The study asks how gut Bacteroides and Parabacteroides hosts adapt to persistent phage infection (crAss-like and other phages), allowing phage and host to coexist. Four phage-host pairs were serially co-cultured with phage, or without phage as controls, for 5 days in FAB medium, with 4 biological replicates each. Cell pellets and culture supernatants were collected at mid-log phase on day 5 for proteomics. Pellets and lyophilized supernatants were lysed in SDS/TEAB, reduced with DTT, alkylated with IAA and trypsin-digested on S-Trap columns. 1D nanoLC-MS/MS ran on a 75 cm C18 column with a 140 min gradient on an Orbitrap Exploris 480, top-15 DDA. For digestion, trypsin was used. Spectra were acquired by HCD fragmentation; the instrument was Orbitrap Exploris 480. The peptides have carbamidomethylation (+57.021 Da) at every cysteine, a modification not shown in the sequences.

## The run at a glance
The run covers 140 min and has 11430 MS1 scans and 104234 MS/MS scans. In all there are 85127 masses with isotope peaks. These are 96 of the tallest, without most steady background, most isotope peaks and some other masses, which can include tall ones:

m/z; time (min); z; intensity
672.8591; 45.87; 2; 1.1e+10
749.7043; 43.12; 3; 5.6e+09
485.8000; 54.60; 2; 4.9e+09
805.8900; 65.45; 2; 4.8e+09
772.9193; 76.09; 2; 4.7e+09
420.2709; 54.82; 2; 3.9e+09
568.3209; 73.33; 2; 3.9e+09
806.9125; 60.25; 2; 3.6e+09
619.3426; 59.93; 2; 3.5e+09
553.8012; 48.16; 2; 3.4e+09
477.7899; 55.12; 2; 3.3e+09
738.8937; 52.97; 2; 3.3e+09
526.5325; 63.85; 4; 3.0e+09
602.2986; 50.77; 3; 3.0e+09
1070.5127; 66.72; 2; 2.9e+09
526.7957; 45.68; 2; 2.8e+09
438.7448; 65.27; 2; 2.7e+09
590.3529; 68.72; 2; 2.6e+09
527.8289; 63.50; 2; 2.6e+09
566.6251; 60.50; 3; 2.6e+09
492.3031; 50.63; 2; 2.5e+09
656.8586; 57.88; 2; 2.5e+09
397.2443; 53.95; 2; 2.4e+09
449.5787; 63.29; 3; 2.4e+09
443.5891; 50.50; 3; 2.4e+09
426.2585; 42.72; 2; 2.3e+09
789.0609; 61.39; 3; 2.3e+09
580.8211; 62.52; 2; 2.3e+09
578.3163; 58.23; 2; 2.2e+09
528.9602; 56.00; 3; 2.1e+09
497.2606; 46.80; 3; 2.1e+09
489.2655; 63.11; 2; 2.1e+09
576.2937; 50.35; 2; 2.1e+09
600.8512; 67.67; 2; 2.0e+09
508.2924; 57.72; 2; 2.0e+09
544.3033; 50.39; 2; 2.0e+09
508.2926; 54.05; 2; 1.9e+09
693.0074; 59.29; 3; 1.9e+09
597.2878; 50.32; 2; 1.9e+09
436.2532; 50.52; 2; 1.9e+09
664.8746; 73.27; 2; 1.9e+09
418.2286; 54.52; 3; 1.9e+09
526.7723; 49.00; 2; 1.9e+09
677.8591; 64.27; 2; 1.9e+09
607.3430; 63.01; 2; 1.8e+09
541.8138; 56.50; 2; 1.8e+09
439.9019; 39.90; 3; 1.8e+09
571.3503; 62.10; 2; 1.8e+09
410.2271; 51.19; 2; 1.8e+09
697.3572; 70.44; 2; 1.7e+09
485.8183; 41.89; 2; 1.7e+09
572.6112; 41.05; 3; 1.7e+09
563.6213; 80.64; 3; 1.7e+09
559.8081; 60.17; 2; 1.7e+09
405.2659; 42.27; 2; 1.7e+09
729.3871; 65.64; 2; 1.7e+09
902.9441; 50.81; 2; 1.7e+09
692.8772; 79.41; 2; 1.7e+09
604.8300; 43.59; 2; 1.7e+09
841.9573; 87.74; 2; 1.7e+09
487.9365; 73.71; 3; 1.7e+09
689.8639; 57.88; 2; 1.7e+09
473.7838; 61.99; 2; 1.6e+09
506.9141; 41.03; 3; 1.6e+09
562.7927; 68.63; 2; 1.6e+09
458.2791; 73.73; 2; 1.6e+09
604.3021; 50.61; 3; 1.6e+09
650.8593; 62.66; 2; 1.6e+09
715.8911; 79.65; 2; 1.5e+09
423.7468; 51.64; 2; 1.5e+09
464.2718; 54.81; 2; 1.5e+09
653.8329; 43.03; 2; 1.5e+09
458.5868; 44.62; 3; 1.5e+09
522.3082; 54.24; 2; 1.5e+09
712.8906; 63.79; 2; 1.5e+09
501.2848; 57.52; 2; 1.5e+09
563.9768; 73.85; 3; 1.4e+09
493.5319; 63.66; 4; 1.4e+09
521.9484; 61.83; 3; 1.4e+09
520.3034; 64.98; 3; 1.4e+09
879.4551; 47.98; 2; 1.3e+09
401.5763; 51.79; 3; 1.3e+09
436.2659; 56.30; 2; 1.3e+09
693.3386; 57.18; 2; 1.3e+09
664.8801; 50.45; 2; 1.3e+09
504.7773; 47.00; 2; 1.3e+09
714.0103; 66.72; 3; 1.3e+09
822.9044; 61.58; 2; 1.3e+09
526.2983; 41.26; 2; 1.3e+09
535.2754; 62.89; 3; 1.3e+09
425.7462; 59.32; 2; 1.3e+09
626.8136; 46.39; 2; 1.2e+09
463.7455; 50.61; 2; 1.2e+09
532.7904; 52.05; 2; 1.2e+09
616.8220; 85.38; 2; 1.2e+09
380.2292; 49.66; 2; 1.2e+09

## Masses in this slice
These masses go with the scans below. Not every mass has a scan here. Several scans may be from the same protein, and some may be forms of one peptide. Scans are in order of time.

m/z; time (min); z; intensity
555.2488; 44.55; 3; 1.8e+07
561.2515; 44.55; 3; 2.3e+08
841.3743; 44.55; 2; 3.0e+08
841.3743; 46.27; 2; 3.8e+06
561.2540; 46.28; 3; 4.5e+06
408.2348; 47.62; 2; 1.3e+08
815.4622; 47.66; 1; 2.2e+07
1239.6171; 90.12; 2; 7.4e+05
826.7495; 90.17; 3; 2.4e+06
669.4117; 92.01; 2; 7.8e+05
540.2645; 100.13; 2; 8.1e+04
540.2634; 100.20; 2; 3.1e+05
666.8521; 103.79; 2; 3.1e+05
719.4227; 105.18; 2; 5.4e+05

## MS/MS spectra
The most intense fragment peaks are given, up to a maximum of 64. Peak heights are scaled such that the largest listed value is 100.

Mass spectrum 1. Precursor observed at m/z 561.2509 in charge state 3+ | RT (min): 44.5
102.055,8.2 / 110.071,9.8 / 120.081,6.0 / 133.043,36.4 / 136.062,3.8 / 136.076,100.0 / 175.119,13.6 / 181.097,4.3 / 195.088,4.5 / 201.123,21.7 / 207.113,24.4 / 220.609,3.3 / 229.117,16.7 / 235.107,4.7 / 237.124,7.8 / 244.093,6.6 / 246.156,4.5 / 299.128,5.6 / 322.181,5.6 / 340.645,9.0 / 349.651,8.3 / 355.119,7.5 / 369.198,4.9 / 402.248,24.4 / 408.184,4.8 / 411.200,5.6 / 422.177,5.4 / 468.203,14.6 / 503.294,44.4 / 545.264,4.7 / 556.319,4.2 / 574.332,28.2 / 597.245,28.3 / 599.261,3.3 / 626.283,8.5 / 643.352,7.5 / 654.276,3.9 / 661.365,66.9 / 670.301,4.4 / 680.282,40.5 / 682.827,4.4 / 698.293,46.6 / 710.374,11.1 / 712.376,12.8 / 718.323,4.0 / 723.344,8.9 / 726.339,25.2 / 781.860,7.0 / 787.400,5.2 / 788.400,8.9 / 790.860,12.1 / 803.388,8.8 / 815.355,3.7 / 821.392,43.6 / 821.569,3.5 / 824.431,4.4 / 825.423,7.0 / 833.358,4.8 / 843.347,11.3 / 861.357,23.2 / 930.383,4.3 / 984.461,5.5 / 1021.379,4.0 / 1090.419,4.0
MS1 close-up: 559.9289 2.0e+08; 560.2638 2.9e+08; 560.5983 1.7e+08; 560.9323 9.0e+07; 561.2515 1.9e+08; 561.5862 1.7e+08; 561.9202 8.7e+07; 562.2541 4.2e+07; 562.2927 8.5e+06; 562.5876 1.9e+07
Best candidate: HGCLETYCSATGVAR
Estimated probability: 99%
Other contenders: -
Ion assignments: 136.076 -> Y immonium, 661.365 -> y7, 698.293 -> b6, 503.294 -> y5, 821.392 -> y8, 680.282 -> b6-18, 133.043 -> C(cam) immonium, 597.245 -> b5, 574.332 -> y6, 402.248 -> y4, 861.357 -> b7, 468.203 -> b4, 175.119 -> y1, 843.347 -> b7-18, 110.071 -> H immonium, 340.645 -> b6-18^2, 803.388 -> y8-18, 349.651 -> b6^2, 102.055 -> E immonium, 643.352 -> y7-18, 355.119 -> b3, 299.128 -> b5^2, 411.200 -> y8^2, 322.181 -> y7-18^2, 984.461 -> y9, 422.177 -> b7-18^2, 833.358 -> a7, 246.156 -> y2, 195.088 -> b2, 670.301 -> a6, 556.319 -> y6-18, 1090.419 -> b9-18, 1021.379 -> b8, 599.261 -> y11-17^2

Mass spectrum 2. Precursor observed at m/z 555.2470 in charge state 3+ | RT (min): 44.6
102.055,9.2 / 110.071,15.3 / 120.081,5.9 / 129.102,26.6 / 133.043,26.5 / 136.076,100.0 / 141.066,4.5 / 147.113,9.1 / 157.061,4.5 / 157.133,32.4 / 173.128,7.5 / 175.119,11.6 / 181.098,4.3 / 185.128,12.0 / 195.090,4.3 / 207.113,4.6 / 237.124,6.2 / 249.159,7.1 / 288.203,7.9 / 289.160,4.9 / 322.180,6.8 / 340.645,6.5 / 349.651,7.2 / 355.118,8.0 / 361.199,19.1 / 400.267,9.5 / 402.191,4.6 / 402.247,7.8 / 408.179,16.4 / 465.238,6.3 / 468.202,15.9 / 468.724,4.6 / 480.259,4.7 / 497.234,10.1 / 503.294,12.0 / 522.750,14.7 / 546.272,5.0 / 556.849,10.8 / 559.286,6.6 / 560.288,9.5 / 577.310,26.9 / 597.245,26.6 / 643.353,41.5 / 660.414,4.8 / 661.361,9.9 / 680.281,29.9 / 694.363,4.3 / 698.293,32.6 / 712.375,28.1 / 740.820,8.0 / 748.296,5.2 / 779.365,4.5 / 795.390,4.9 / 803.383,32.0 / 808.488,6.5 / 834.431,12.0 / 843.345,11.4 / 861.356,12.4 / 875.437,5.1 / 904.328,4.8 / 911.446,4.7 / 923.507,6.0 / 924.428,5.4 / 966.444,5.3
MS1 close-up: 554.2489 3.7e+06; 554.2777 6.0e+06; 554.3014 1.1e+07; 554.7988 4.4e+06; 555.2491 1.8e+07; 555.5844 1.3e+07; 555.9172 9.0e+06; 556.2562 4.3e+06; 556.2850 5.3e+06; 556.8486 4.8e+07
Compared with scan 1, this peptide measures about 18.01 Da lighter. Recurring here: that scan's b4, b5, b6, b6^2, b7, y1, y4 and y5. Moved by the same mass, divided by the ion's charge: that scan's y7 to 643.353, y8 to 803.383, y8^2 to 402.191, y9 to 966.444.
Best candidate: HGCLETYCS(-18.01)ATGVAR
Estimated probability: 85%
Other contenders: HGCLETYCSAT(-18.01)GVAR (prob. 5%)
Same sequence; the site is what is uncertain.
Ion assignments, taking the likeliest candidate: 136.076 -> Y immonium, 643.353 -> y7, 698.293 -> b6, 803.383 -> y8, 680.281 -> b6-18, 597.245 -> b5, 133.043 -> C(cam) immonium, 468.202 -> b4, 110.071 -> H immonium, 861.356 -> b7, 503.294 -> y5, 175.119 -> y1, 843.345 -> b7-18, 102.055 -> E immonium, 355.118 -> b3, 402.247 -> y4, 349.651 -> b6^2, 322.180 -> y7^2, 340.645 -> b6-18^2, 966.444 -> y9, 402.191 -> y8^2, 141.066 -> internal S(-18.01)A, 195.090 -> b2

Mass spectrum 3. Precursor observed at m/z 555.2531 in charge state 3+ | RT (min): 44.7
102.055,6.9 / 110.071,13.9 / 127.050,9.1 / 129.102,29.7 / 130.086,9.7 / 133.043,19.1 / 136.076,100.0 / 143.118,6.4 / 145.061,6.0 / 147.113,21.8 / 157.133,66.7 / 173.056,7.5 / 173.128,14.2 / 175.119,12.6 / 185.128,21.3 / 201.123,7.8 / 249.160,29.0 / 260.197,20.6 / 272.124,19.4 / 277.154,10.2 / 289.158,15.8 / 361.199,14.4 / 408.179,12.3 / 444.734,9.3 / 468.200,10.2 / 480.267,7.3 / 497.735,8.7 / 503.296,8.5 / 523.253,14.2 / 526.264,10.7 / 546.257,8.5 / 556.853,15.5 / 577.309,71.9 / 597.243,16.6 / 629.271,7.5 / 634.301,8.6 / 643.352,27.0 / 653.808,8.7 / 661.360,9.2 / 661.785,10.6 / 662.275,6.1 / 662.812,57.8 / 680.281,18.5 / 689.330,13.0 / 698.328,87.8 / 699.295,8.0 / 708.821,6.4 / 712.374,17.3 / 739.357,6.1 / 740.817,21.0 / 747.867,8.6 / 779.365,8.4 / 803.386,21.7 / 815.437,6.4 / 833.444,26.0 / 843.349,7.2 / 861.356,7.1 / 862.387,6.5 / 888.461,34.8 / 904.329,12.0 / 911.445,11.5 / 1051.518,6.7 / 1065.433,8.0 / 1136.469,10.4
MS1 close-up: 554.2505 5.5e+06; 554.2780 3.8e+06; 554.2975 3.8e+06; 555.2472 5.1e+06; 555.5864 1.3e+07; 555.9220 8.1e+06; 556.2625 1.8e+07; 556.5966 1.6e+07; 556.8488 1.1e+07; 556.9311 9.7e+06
Best candidate: HGCLETYCS(-18.01)ATGVAR
Estimated probability: 35%
Other contenders: -
Ion assignments: 136.076 -> Y immonium, 643.352 -> y7, 803.386 -> y8, 133.043 -> C(cam) immonium, 680.281 -> b6-18, 597.243 -> b5, 110.071 -> H immonium, 175.119 -> y1, 468.200 -> b4, 503.296 -> y5, 843.349 -> b7-18, 861.356 -> b7, 102.055 -> E immonium

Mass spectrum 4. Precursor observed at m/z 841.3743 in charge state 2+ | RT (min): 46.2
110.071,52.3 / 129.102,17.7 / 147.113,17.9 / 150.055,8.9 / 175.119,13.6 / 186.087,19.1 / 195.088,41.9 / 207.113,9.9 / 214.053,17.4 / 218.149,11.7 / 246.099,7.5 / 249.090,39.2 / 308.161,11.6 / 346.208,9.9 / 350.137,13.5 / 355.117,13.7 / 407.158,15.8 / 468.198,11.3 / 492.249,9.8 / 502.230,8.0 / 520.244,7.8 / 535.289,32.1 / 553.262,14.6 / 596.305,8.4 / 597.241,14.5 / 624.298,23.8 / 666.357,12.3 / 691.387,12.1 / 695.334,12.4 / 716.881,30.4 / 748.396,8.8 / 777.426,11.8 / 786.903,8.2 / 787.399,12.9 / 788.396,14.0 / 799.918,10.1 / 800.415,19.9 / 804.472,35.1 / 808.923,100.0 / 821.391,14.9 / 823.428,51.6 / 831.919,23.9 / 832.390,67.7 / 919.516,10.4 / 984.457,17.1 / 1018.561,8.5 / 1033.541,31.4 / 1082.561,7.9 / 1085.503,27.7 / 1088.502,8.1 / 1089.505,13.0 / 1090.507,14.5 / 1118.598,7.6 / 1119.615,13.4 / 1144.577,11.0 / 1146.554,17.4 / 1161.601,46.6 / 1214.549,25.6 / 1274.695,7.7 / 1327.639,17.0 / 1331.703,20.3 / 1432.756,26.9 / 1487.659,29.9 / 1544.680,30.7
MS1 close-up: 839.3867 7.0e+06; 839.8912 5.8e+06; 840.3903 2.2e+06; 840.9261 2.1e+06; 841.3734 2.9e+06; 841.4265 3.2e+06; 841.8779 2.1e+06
Same neutral mass as scan 1, at another charge, but 2 min later. The peaks in common include that scan's b2, b3, b4, b5, y1, y8 and y9.
Best candidate: HGCLETYCSATGVAR
Estimated probability: 99%
Other contenders: -
Ion assignments: 110.071 -> H immonium, 195.088 -> b2, 1544.680 -> y14, 1487.659 -> y13, 1085.503 -> y10, 1214.549 -> y11, 984.457 -> y9, 1327.639 -> y12, 821.391 -> y8, 597.241 -> b5, 355.117 -> b3, 175.119 -> y1, 468.198 -> b4
Probable co-eluting peptide: TM(+15.99)TGIQNDLRPGYAK, charge 2, m/z 840.91; its peaks: 147.113 -> y1, 218.149 -> y2, 249.090 -> b2, 350.137 -> b3, 407.158 -> b4, 520.244 -> b5, 535.289 -> y5, 691.387 -> y6, 804.472 -> y7, 1033.541 -> y9, 1146.554 -> b10, 1161.601 -> y10, 1331.703 -> y12, 1432.756 -> y13

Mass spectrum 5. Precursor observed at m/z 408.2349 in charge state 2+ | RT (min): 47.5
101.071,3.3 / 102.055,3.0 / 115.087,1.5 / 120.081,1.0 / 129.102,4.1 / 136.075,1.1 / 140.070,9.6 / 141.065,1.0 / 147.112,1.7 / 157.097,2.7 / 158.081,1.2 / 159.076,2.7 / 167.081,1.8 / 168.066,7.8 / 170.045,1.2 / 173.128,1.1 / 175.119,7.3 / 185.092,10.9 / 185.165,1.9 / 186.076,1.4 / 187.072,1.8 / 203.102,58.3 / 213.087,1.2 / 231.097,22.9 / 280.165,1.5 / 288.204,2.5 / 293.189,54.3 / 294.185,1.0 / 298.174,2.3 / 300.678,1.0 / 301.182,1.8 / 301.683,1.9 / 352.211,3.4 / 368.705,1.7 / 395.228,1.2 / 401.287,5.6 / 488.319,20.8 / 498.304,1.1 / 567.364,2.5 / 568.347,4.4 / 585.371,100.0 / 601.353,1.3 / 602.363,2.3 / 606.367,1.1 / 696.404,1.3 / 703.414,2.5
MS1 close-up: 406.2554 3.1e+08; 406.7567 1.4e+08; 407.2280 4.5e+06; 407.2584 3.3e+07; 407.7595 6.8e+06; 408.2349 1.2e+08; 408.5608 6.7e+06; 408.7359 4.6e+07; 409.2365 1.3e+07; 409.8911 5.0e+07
Best candidate: TEPSLLR
Estimated probability: 99%
Other contenders: -
Ion assignments: 585.371 -> y5, 203.102 -> a2, 293.189 -> y5^2, 231.097 -> b2, 488.319 -> y4, 185.092 -> internal PS, 175.119 -> y1, 401.287 -> y3, 568.347 -> y5-17, 102.055 -> E immonium, 157.097 -> internal PS-28, 288.204 -> y2, 567.364 -> y5-18, 298.174 -> internal PSL, 167.081 -> internal PS-18, 280.165 -> internal PSL-18, 696.404 -> y6-18, 213.087 -> b2-18

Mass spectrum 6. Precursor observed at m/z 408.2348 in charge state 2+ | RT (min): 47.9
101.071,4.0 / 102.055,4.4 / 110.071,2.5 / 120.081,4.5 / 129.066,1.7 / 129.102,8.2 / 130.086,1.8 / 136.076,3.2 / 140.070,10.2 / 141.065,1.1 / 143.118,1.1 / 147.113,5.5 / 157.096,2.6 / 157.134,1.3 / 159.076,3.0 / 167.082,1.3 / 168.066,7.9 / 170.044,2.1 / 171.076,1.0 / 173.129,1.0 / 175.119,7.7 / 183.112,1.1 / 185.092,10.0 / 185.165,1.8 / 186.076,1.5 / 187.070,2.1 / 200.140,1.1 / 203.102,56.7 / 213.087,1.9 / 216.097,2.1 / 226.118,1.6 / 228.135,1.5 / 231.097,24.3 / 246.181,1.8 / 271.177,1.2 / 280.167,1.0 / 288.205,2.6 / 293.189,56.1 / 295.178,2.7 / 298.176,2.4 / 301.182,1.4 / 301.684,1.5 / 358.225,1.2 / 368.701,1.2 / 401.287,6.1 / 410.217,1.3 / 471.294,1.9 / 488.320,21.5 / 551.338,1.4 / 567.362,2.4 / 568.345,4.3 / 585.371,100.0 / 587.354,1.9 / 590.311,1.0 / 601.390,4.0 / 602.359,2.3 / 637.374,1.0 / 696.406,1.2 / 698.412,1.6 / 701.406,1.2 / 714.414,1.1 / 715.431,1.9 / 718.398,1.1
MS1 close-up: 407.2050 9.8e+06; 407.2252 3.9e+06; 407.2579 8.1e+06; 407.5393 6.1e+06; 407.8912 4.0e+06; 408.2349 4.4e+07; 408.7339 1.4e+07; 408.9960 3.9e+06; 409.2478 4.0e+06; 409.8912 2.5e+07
Same precursor as scan 5 and at about the same time. Recurring here: scan 5's b2, y1, y2, y3, y4, y5 and y5^2.
Best candidate: TEPSLLR
Estimated probability: 99%
Other contenders: -
Ion assignments: 585.371 -> y5, 203.102 -> a2, 293.189 -> y5^2, 231.097 -> b2, 488.320 -> y4, 185.092 -> internal PS, 175.119 -> y1, 401.287 -> y3, 102.055 -> E immonium, 568.345 -> y5-17, 157.096 -> internal PS-28, 288.205 -> y2, 567.362 -> y5-18, 298.176 -> internal PSL, 471.294 -> y4-17, 213.087 -> b2-18, 167.082 -> internal PS-18, 271.177 -> y2-17, 696.406 -> y6-18, 714.414 -> y6, 280.167 -> internal PSL-18

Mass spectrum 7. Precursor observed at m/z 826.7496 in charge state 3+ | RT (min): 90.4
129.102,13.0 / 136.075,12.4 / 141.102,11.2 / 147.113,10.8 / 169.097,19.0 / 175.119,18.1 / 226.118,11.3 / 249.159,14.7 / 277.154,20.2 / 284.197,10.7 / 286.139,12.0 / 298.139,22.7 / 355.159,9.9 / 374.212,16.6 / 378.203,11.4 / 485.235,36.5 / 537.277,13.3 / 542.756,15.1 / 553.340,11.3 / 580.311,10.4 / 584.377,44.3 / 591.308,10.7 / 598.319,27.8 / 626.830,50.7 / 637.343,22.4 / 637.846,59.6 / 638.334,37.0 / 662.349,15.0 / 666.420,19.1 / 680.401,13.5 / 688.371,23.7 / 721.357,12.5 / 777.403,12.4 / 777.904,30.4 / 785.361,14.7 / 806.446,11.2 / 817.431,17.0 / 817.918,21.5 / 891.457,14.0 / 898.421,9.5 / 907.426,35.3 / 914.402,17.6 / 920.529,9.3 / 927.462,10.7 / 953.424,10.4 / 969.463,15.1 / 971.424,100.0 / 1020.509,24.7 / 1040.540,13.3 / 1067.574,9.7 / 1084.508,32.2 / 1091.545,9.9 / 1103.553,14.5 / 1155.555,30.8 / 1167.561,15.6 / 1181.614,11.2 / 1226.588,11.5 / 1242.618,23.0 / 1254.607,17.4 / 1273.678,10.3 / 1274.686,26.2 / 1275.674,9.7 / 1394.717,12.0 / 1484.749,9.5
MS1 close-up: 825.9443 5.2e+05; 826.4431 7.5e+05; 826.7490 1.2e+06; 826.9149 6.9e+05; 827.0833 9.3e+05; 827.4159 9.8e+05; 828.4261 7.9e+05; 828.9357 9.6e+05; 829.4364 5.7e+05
Best candidate: LGIPTALTNDANAAAIGEM(+15.99)TYGAAR
Estimated probability: 99%
Other contenders: -
Ion assignments: 971.424 -> y9, 907.426 -> y9-64, 1084.508 -> y10, 1155.555 -> y11, 598.319 -> internal PTALTN, 1020.509 -> y10-64, 666.420 -> b7, 175.119 -> y1, 914.402 -> y8, 374.212 -> y4, 542.756 -> y10^2, 785.361 -> y7, 537.277 -> y5, 136.075 -> Y immonium, 1394.717 -> b15, 1226.588 -> y12, 553.340 -> b6, 1181.614 -> b12, 284.197 -> b3, 953.424 -> y9-18, 1091.545 -> y11-64, 1067.574 -> b11

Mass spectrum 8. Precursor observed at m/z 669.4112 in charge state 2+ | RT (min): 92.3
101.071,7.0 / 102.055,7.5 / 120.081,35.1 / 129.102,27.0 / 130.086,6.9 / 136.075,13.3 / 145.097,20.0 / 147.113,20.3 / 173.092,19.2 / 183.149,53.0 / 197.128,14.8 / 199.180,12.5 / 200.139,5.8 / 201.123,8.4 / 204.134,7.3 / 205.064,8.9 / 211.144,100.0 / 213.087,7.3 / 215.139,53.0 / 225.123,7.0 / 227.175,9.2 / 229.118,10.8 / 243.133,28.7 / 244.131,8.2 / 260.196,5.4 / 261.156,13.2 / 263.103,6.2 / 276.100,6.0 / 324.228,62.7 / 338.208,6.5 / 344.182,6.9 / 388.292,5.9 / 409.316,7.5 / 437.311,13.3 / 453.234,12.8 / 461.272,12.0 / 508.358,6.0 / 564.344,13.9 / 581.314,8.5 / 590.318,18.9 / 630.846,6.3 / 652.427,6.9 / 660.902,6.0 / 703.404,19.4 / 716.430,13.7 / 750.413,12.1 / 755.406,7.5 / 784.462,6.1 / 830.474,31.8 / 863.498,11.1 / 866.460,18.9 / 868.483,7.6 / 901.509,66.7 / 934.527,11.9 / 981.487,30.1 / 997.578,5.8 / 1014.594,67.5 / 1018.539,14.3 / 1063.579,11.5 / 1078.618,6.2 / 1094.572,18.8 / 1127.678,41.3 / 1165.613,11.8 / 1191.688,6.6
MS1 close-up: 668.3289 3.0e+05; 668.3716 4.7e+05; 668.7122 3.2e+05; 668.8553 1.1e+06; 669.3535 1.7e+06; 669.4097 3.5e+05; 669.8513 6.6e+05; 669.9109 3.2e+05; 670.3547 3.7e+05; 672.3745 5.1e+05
Best candidate: PLIIANGGVDKIK
Estimated probability: 99%
Other contenders: -
Ion assignments: 211.144 -> b2, 1014.594 -> y10, 901.509 -> y9, 324.228 -> b3, 183.149 -> a2, 1127.678 -> y11, 830.474 -> y8, 129.102 -> y1-18, 147.113 -> y1, 564.344 -> y11^2, 716.430 -> y7, 437.311 -> b4, 199.180 -> internal LI-28, 227.175 -> internal LI, 244.131 -> internal DK, 409.316 -> a4, 130.086 -> y1-17, 1078.618 -> b11, 660.902 -> prec-17^2, 388.292 -> y3, 260.196 -> y2

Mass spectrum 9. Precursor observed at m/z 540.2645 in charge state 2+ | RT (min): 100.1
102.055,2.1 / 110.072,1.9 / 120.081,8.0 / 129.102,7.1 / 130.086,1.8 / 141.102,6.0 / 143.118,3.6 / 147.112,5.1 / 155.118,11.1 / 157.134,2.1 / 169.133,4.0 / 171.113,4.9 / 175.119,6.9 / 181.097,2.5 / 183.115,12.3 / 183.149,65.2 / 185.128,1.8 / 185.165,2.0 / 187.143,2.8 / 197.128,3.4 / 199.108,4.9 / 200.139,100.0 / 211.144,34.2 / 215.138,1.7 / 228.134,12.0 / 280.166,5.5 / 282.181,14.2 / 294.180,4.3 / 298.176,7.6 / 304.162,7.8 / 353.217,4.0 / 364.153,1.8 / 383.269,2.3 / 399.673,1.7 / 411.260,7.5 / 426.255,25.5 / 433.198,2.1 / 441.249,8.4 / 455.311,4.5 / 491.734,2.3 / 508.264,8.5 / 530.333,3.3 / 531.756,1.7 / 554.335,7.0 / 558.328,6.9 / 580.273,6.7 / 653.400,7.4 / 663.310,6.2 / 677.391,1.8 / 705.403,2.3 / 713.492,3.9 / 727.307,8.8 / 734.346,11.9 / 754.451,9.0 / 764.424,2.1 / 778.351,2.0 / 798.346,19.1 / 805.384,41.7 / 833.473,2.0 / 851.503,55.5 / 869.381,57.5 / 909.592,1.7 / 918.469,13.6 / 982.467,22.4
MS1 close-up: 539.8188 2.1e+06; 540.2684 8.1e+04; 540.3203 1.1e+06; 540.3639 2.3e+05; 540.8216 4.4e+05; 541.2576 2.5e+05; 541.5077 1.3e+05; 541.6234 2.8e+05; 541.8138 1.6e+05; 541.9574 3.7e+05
Best candidate: PLAAM(+15.99)FEER
Estimated probability: 99%
Other contenders: -
Ion assignments: 183.149 -> a2, 869.381 -> y7, 805.384 -> y7-64, 211.144 -> b2, 982.467 -> y8, 798.346 -> y6, 282.181 -> b3, 918.469 -> y8-64, 734.346 -> y6-64, 727.307 -> y5, 508.264 -> prec-64^2, 120.081 -> F immonium, 304.162 -> y2, 175.119 -> y1, 580.273 -> y4, 663.310 -> y5-64, 353.217 -> b4, 491.734 -> y8^2, 102.055 -> E immonium, 433.198 -> y3, 364.153 -> y5^2, 531.756 -> prec-17^2, 399.673 -> y6^2

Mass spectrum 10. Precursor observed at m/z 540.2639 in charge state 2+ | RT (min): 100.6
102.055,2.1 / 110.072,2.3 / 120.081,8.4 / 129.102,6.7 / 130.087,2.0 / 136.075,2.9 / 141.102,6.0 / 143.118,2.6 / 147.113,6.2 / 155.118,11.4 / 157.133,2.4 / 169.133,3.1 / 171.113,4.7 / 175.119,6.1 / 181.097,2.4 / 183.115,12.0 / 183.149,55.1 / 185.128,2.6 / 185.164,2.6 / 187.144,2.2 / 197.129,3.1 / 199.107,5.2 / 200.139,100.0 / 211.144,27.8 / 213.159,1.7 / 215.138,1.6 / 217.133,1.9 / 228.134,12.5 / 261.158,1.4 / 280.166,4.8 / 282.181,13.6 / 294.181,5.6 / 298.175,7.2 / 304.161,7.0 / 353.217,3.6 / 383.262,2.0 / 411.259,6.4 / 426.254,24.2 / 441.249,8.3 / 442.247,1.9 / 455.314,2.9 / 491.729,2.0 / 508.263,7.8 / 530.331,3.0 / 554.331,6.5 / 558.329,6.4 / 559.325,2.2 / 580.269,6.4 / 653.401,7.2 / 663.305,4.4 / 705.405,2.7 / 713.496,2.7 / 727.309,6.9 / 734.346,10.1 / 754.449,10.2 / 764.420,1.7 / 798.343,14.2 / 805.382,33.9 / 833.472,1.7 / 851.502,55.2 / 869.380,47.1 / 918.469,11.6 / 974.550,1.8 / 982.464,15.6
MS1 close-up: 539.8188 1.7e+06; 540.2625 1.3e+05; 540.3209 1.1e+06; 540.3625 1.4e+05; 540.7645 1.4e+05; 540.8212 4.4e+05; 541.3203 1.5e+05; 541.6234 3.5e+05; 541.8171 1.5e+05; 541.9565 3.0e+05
The same precursor as scan 9. The peaks in common include scan 9's b4, y1, y2, y4, y5, y6, y7 and y8.
Best candidate: PLAAM(+15.99)FEER
Estimated probability: 99%
Other contenders: -
Ion assignments: 183.149 -> a2, 869.380 -> y7, 805.382 -> y7-64, 211.144 -> b2, 982.464 -> y8, 798.343 -> y6, 282.181 -> b3, 918.469 -> y8-64, 734.346 -> y6-64, 120.081 -> F immonium, 508.263 -> prec-64^2, 304.161 -> y2, 727.309 -> y5, 580.269 -> y4, 175.119 -> y1, 663.305 -> y5-64, 353.217 -> b4, 102.055 -> E immonium

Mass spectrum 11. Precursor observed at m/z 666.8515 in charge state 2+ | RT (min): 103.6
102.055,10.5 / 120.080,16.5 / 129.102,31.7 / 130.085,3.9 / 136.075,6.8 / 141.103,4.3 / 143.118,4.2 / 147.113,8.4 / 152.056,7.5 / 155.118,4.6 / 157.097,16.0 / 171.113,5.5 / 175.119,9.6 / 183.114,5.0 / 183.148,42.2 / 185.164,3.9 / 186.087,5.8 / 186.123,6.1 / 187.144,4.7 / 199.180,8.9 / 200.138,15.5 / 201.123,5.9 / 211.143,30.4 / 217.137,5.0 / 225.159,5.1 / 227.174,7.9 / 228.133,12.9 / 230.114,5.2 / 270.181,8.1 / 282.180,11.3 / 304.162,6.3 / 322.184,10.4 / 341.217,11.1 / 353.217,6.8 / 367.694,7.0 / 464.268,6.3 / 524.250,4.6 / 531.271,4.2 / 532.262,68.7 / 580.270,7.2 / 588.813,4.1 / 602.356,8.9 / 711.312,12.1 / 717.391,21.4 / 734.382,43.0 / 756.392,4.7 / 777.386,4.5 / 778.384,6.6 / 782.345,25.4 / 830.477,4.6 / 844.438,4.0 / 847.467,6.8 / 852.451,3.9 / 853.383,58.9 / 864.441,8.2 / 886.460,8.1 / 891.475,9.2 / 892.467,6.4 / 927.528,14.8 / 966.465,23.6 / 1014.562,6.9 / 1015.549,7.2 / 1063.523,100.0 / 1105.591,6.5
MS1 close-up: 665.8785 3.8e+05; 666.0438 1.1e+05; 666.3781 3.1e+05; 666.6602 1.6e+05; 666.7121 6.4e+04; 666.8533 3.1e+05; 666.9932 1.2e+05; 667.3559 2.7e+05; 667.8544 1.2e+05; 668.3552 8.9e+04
Against scan 9, this peptide measures about 253.17 Da heavier. Recurring here: that scan's y1, y2 and y4.
Best candidate: GVIPLAAMFEER
Estimated probability: 99%
Other contenders: -
Ion assignments: 1063.523 -> y9, 532.262 -> y9^2, 853.383 -> y7, 183.148 -> internal IP-28, 129.102 -> a2, 211.143 -> internal IP, 782.345 -> y6, 966.465 -> y8, 120.080 -> F immonium, 157.097 -> b2, 711.312 -> y5, 282.180 -> internal PLA, 102.055 -> E immonium, 175.119 -> y1, 270.181 -> b3, 580.270 -> y4, 353.217 -> internal PLAA, 304.162 -> y2, 588.813 -> y10^2

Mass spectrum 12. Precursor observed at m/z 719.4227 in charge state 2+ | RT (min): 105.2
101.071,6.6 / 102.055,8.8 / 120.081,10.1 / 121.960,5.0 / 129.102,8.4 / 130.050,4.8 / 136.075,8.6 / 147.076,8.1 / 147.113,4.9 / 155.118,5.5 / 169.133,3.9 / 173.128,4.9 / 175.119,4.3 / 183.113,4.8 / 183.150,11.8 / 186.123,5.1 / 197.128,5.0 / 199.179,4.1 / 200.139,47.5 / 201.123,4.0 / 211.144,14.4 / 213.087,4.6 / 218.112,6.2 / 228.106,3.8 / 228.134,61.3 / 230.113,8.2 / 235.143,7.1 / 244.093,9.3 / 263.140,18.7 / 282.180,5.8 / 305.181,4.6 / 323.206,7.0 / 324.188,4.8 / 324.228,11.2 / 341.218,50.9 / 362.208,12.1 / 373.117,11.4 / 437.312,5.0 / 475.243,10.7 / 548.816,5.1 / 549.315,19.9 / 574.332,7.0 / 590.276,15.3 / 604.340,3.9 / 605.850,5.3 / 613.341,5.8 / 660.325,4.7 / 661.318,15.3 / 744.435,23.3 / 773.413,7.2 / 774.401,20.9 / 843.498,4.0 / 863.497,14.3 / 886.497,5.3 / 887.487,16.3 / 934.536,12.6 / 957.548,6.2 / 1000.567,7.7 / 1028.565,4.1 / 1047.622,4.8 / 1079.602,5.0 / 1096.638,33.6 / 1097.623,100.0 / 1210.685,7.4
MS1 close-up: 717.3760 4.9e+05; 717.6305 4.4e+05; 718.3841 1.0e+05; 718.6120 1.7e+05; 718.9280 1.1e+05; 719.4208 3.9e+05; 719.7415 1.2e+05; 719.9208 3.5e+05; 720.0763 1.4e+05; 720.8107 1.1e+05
Best candidate: NLLPLIIAN(+0.98)GGVDK
Estimated probability: 98%
Other contenders: -
Ion assignments: 1097.623 -> y11, 228.134 -> b2, 341.218 -> b3, 200.139 -> a2, 774.401 -> y8, 549.315 -> y11^2, 887.487 -> y9, 590.276 -> y6, 661.318 -> y7, 211.144 -> internal LP, 183.150 -> internal LP-28, 324.228 -> internal LLP, 475.243 -> y5, 244.093 -> internal AN(+0.98)G, 129.102 -> y1-18, 1000.567 -> y10, 1210.685 -> y12, 323.206 -> b3-18, 605.850 -> y12^2, 437.312 -> internal LLPL, 1079.602 -> y11-18, 147.113 -> y1, 324.188 -> b3-17

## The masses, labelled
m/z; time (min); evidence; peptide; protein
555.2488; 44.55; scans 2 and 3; HGCLETYCS(-18.01)ATGVAR (site uncertain); ROK family protein (A0A3E4KXF6)
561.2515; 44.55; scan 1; HGCLETYCSATGVAR; ROK family protein (A0A3E4KXF6)
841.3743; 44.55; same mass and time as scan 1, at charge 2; HGCLETYCSATGVAR; ROK family protein (A0A3E4KXF6)
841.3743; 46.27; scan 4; HGCLETYCSATGVAR; ROK family protein (A0A3E4KXF6)
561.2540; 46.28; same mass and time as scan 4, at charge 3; HGCLETYCSATGVAR; ROK family protein (A0A3E4KXF6)
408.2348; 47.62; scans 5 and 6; TEPSLLR; ROK family protein (A0A3E4KXF6)
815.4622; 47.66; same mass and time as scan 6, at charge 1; TEPSLLR; ROK family protein (A0A3E4KXF6)
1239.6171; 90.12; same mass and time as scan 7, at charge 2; LGIPTALTNDANAAAIGEM(+15.99)TYGAAR; ROK family protein (A0A3E4KXF6)
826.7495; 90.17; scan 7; LGIPTALTNDANAAAIGEM(+15.99)TYGAAR; ROK family protein (A0A3E4KXF6)
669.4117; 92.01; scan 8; PLIIANGGVDKIK; ROK family protein (A0A3E4KXF6)
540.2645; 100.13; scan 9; PLAAM(+15.99)FEER; ROK family protein (A0A3E4KXF6)
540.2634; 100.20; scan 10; PLAAM(+15.99)FEER; ROK family protein (A0A3E4KXF6)
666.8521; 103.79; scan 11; GVIPLAAMFEER; ROK family protein (A0A3E4KXF6)
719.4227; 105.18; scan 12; NLLPLIIAN(+0.98)GGVDK; ROK family protein (A0A3E4KXF6)

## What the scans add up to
- Scans 1, 2, 4, 5, 6, 7, 8, 9, 10, 11 and 12: 7 peptides of ROK family protein (DWX27_13795, A0A3E4KXF6, Bacteroides intestinalis). These scans cover residues 55-70, 96-132, 185-199 and 209-215 of its 326 residues. Scan 3 may belong here too.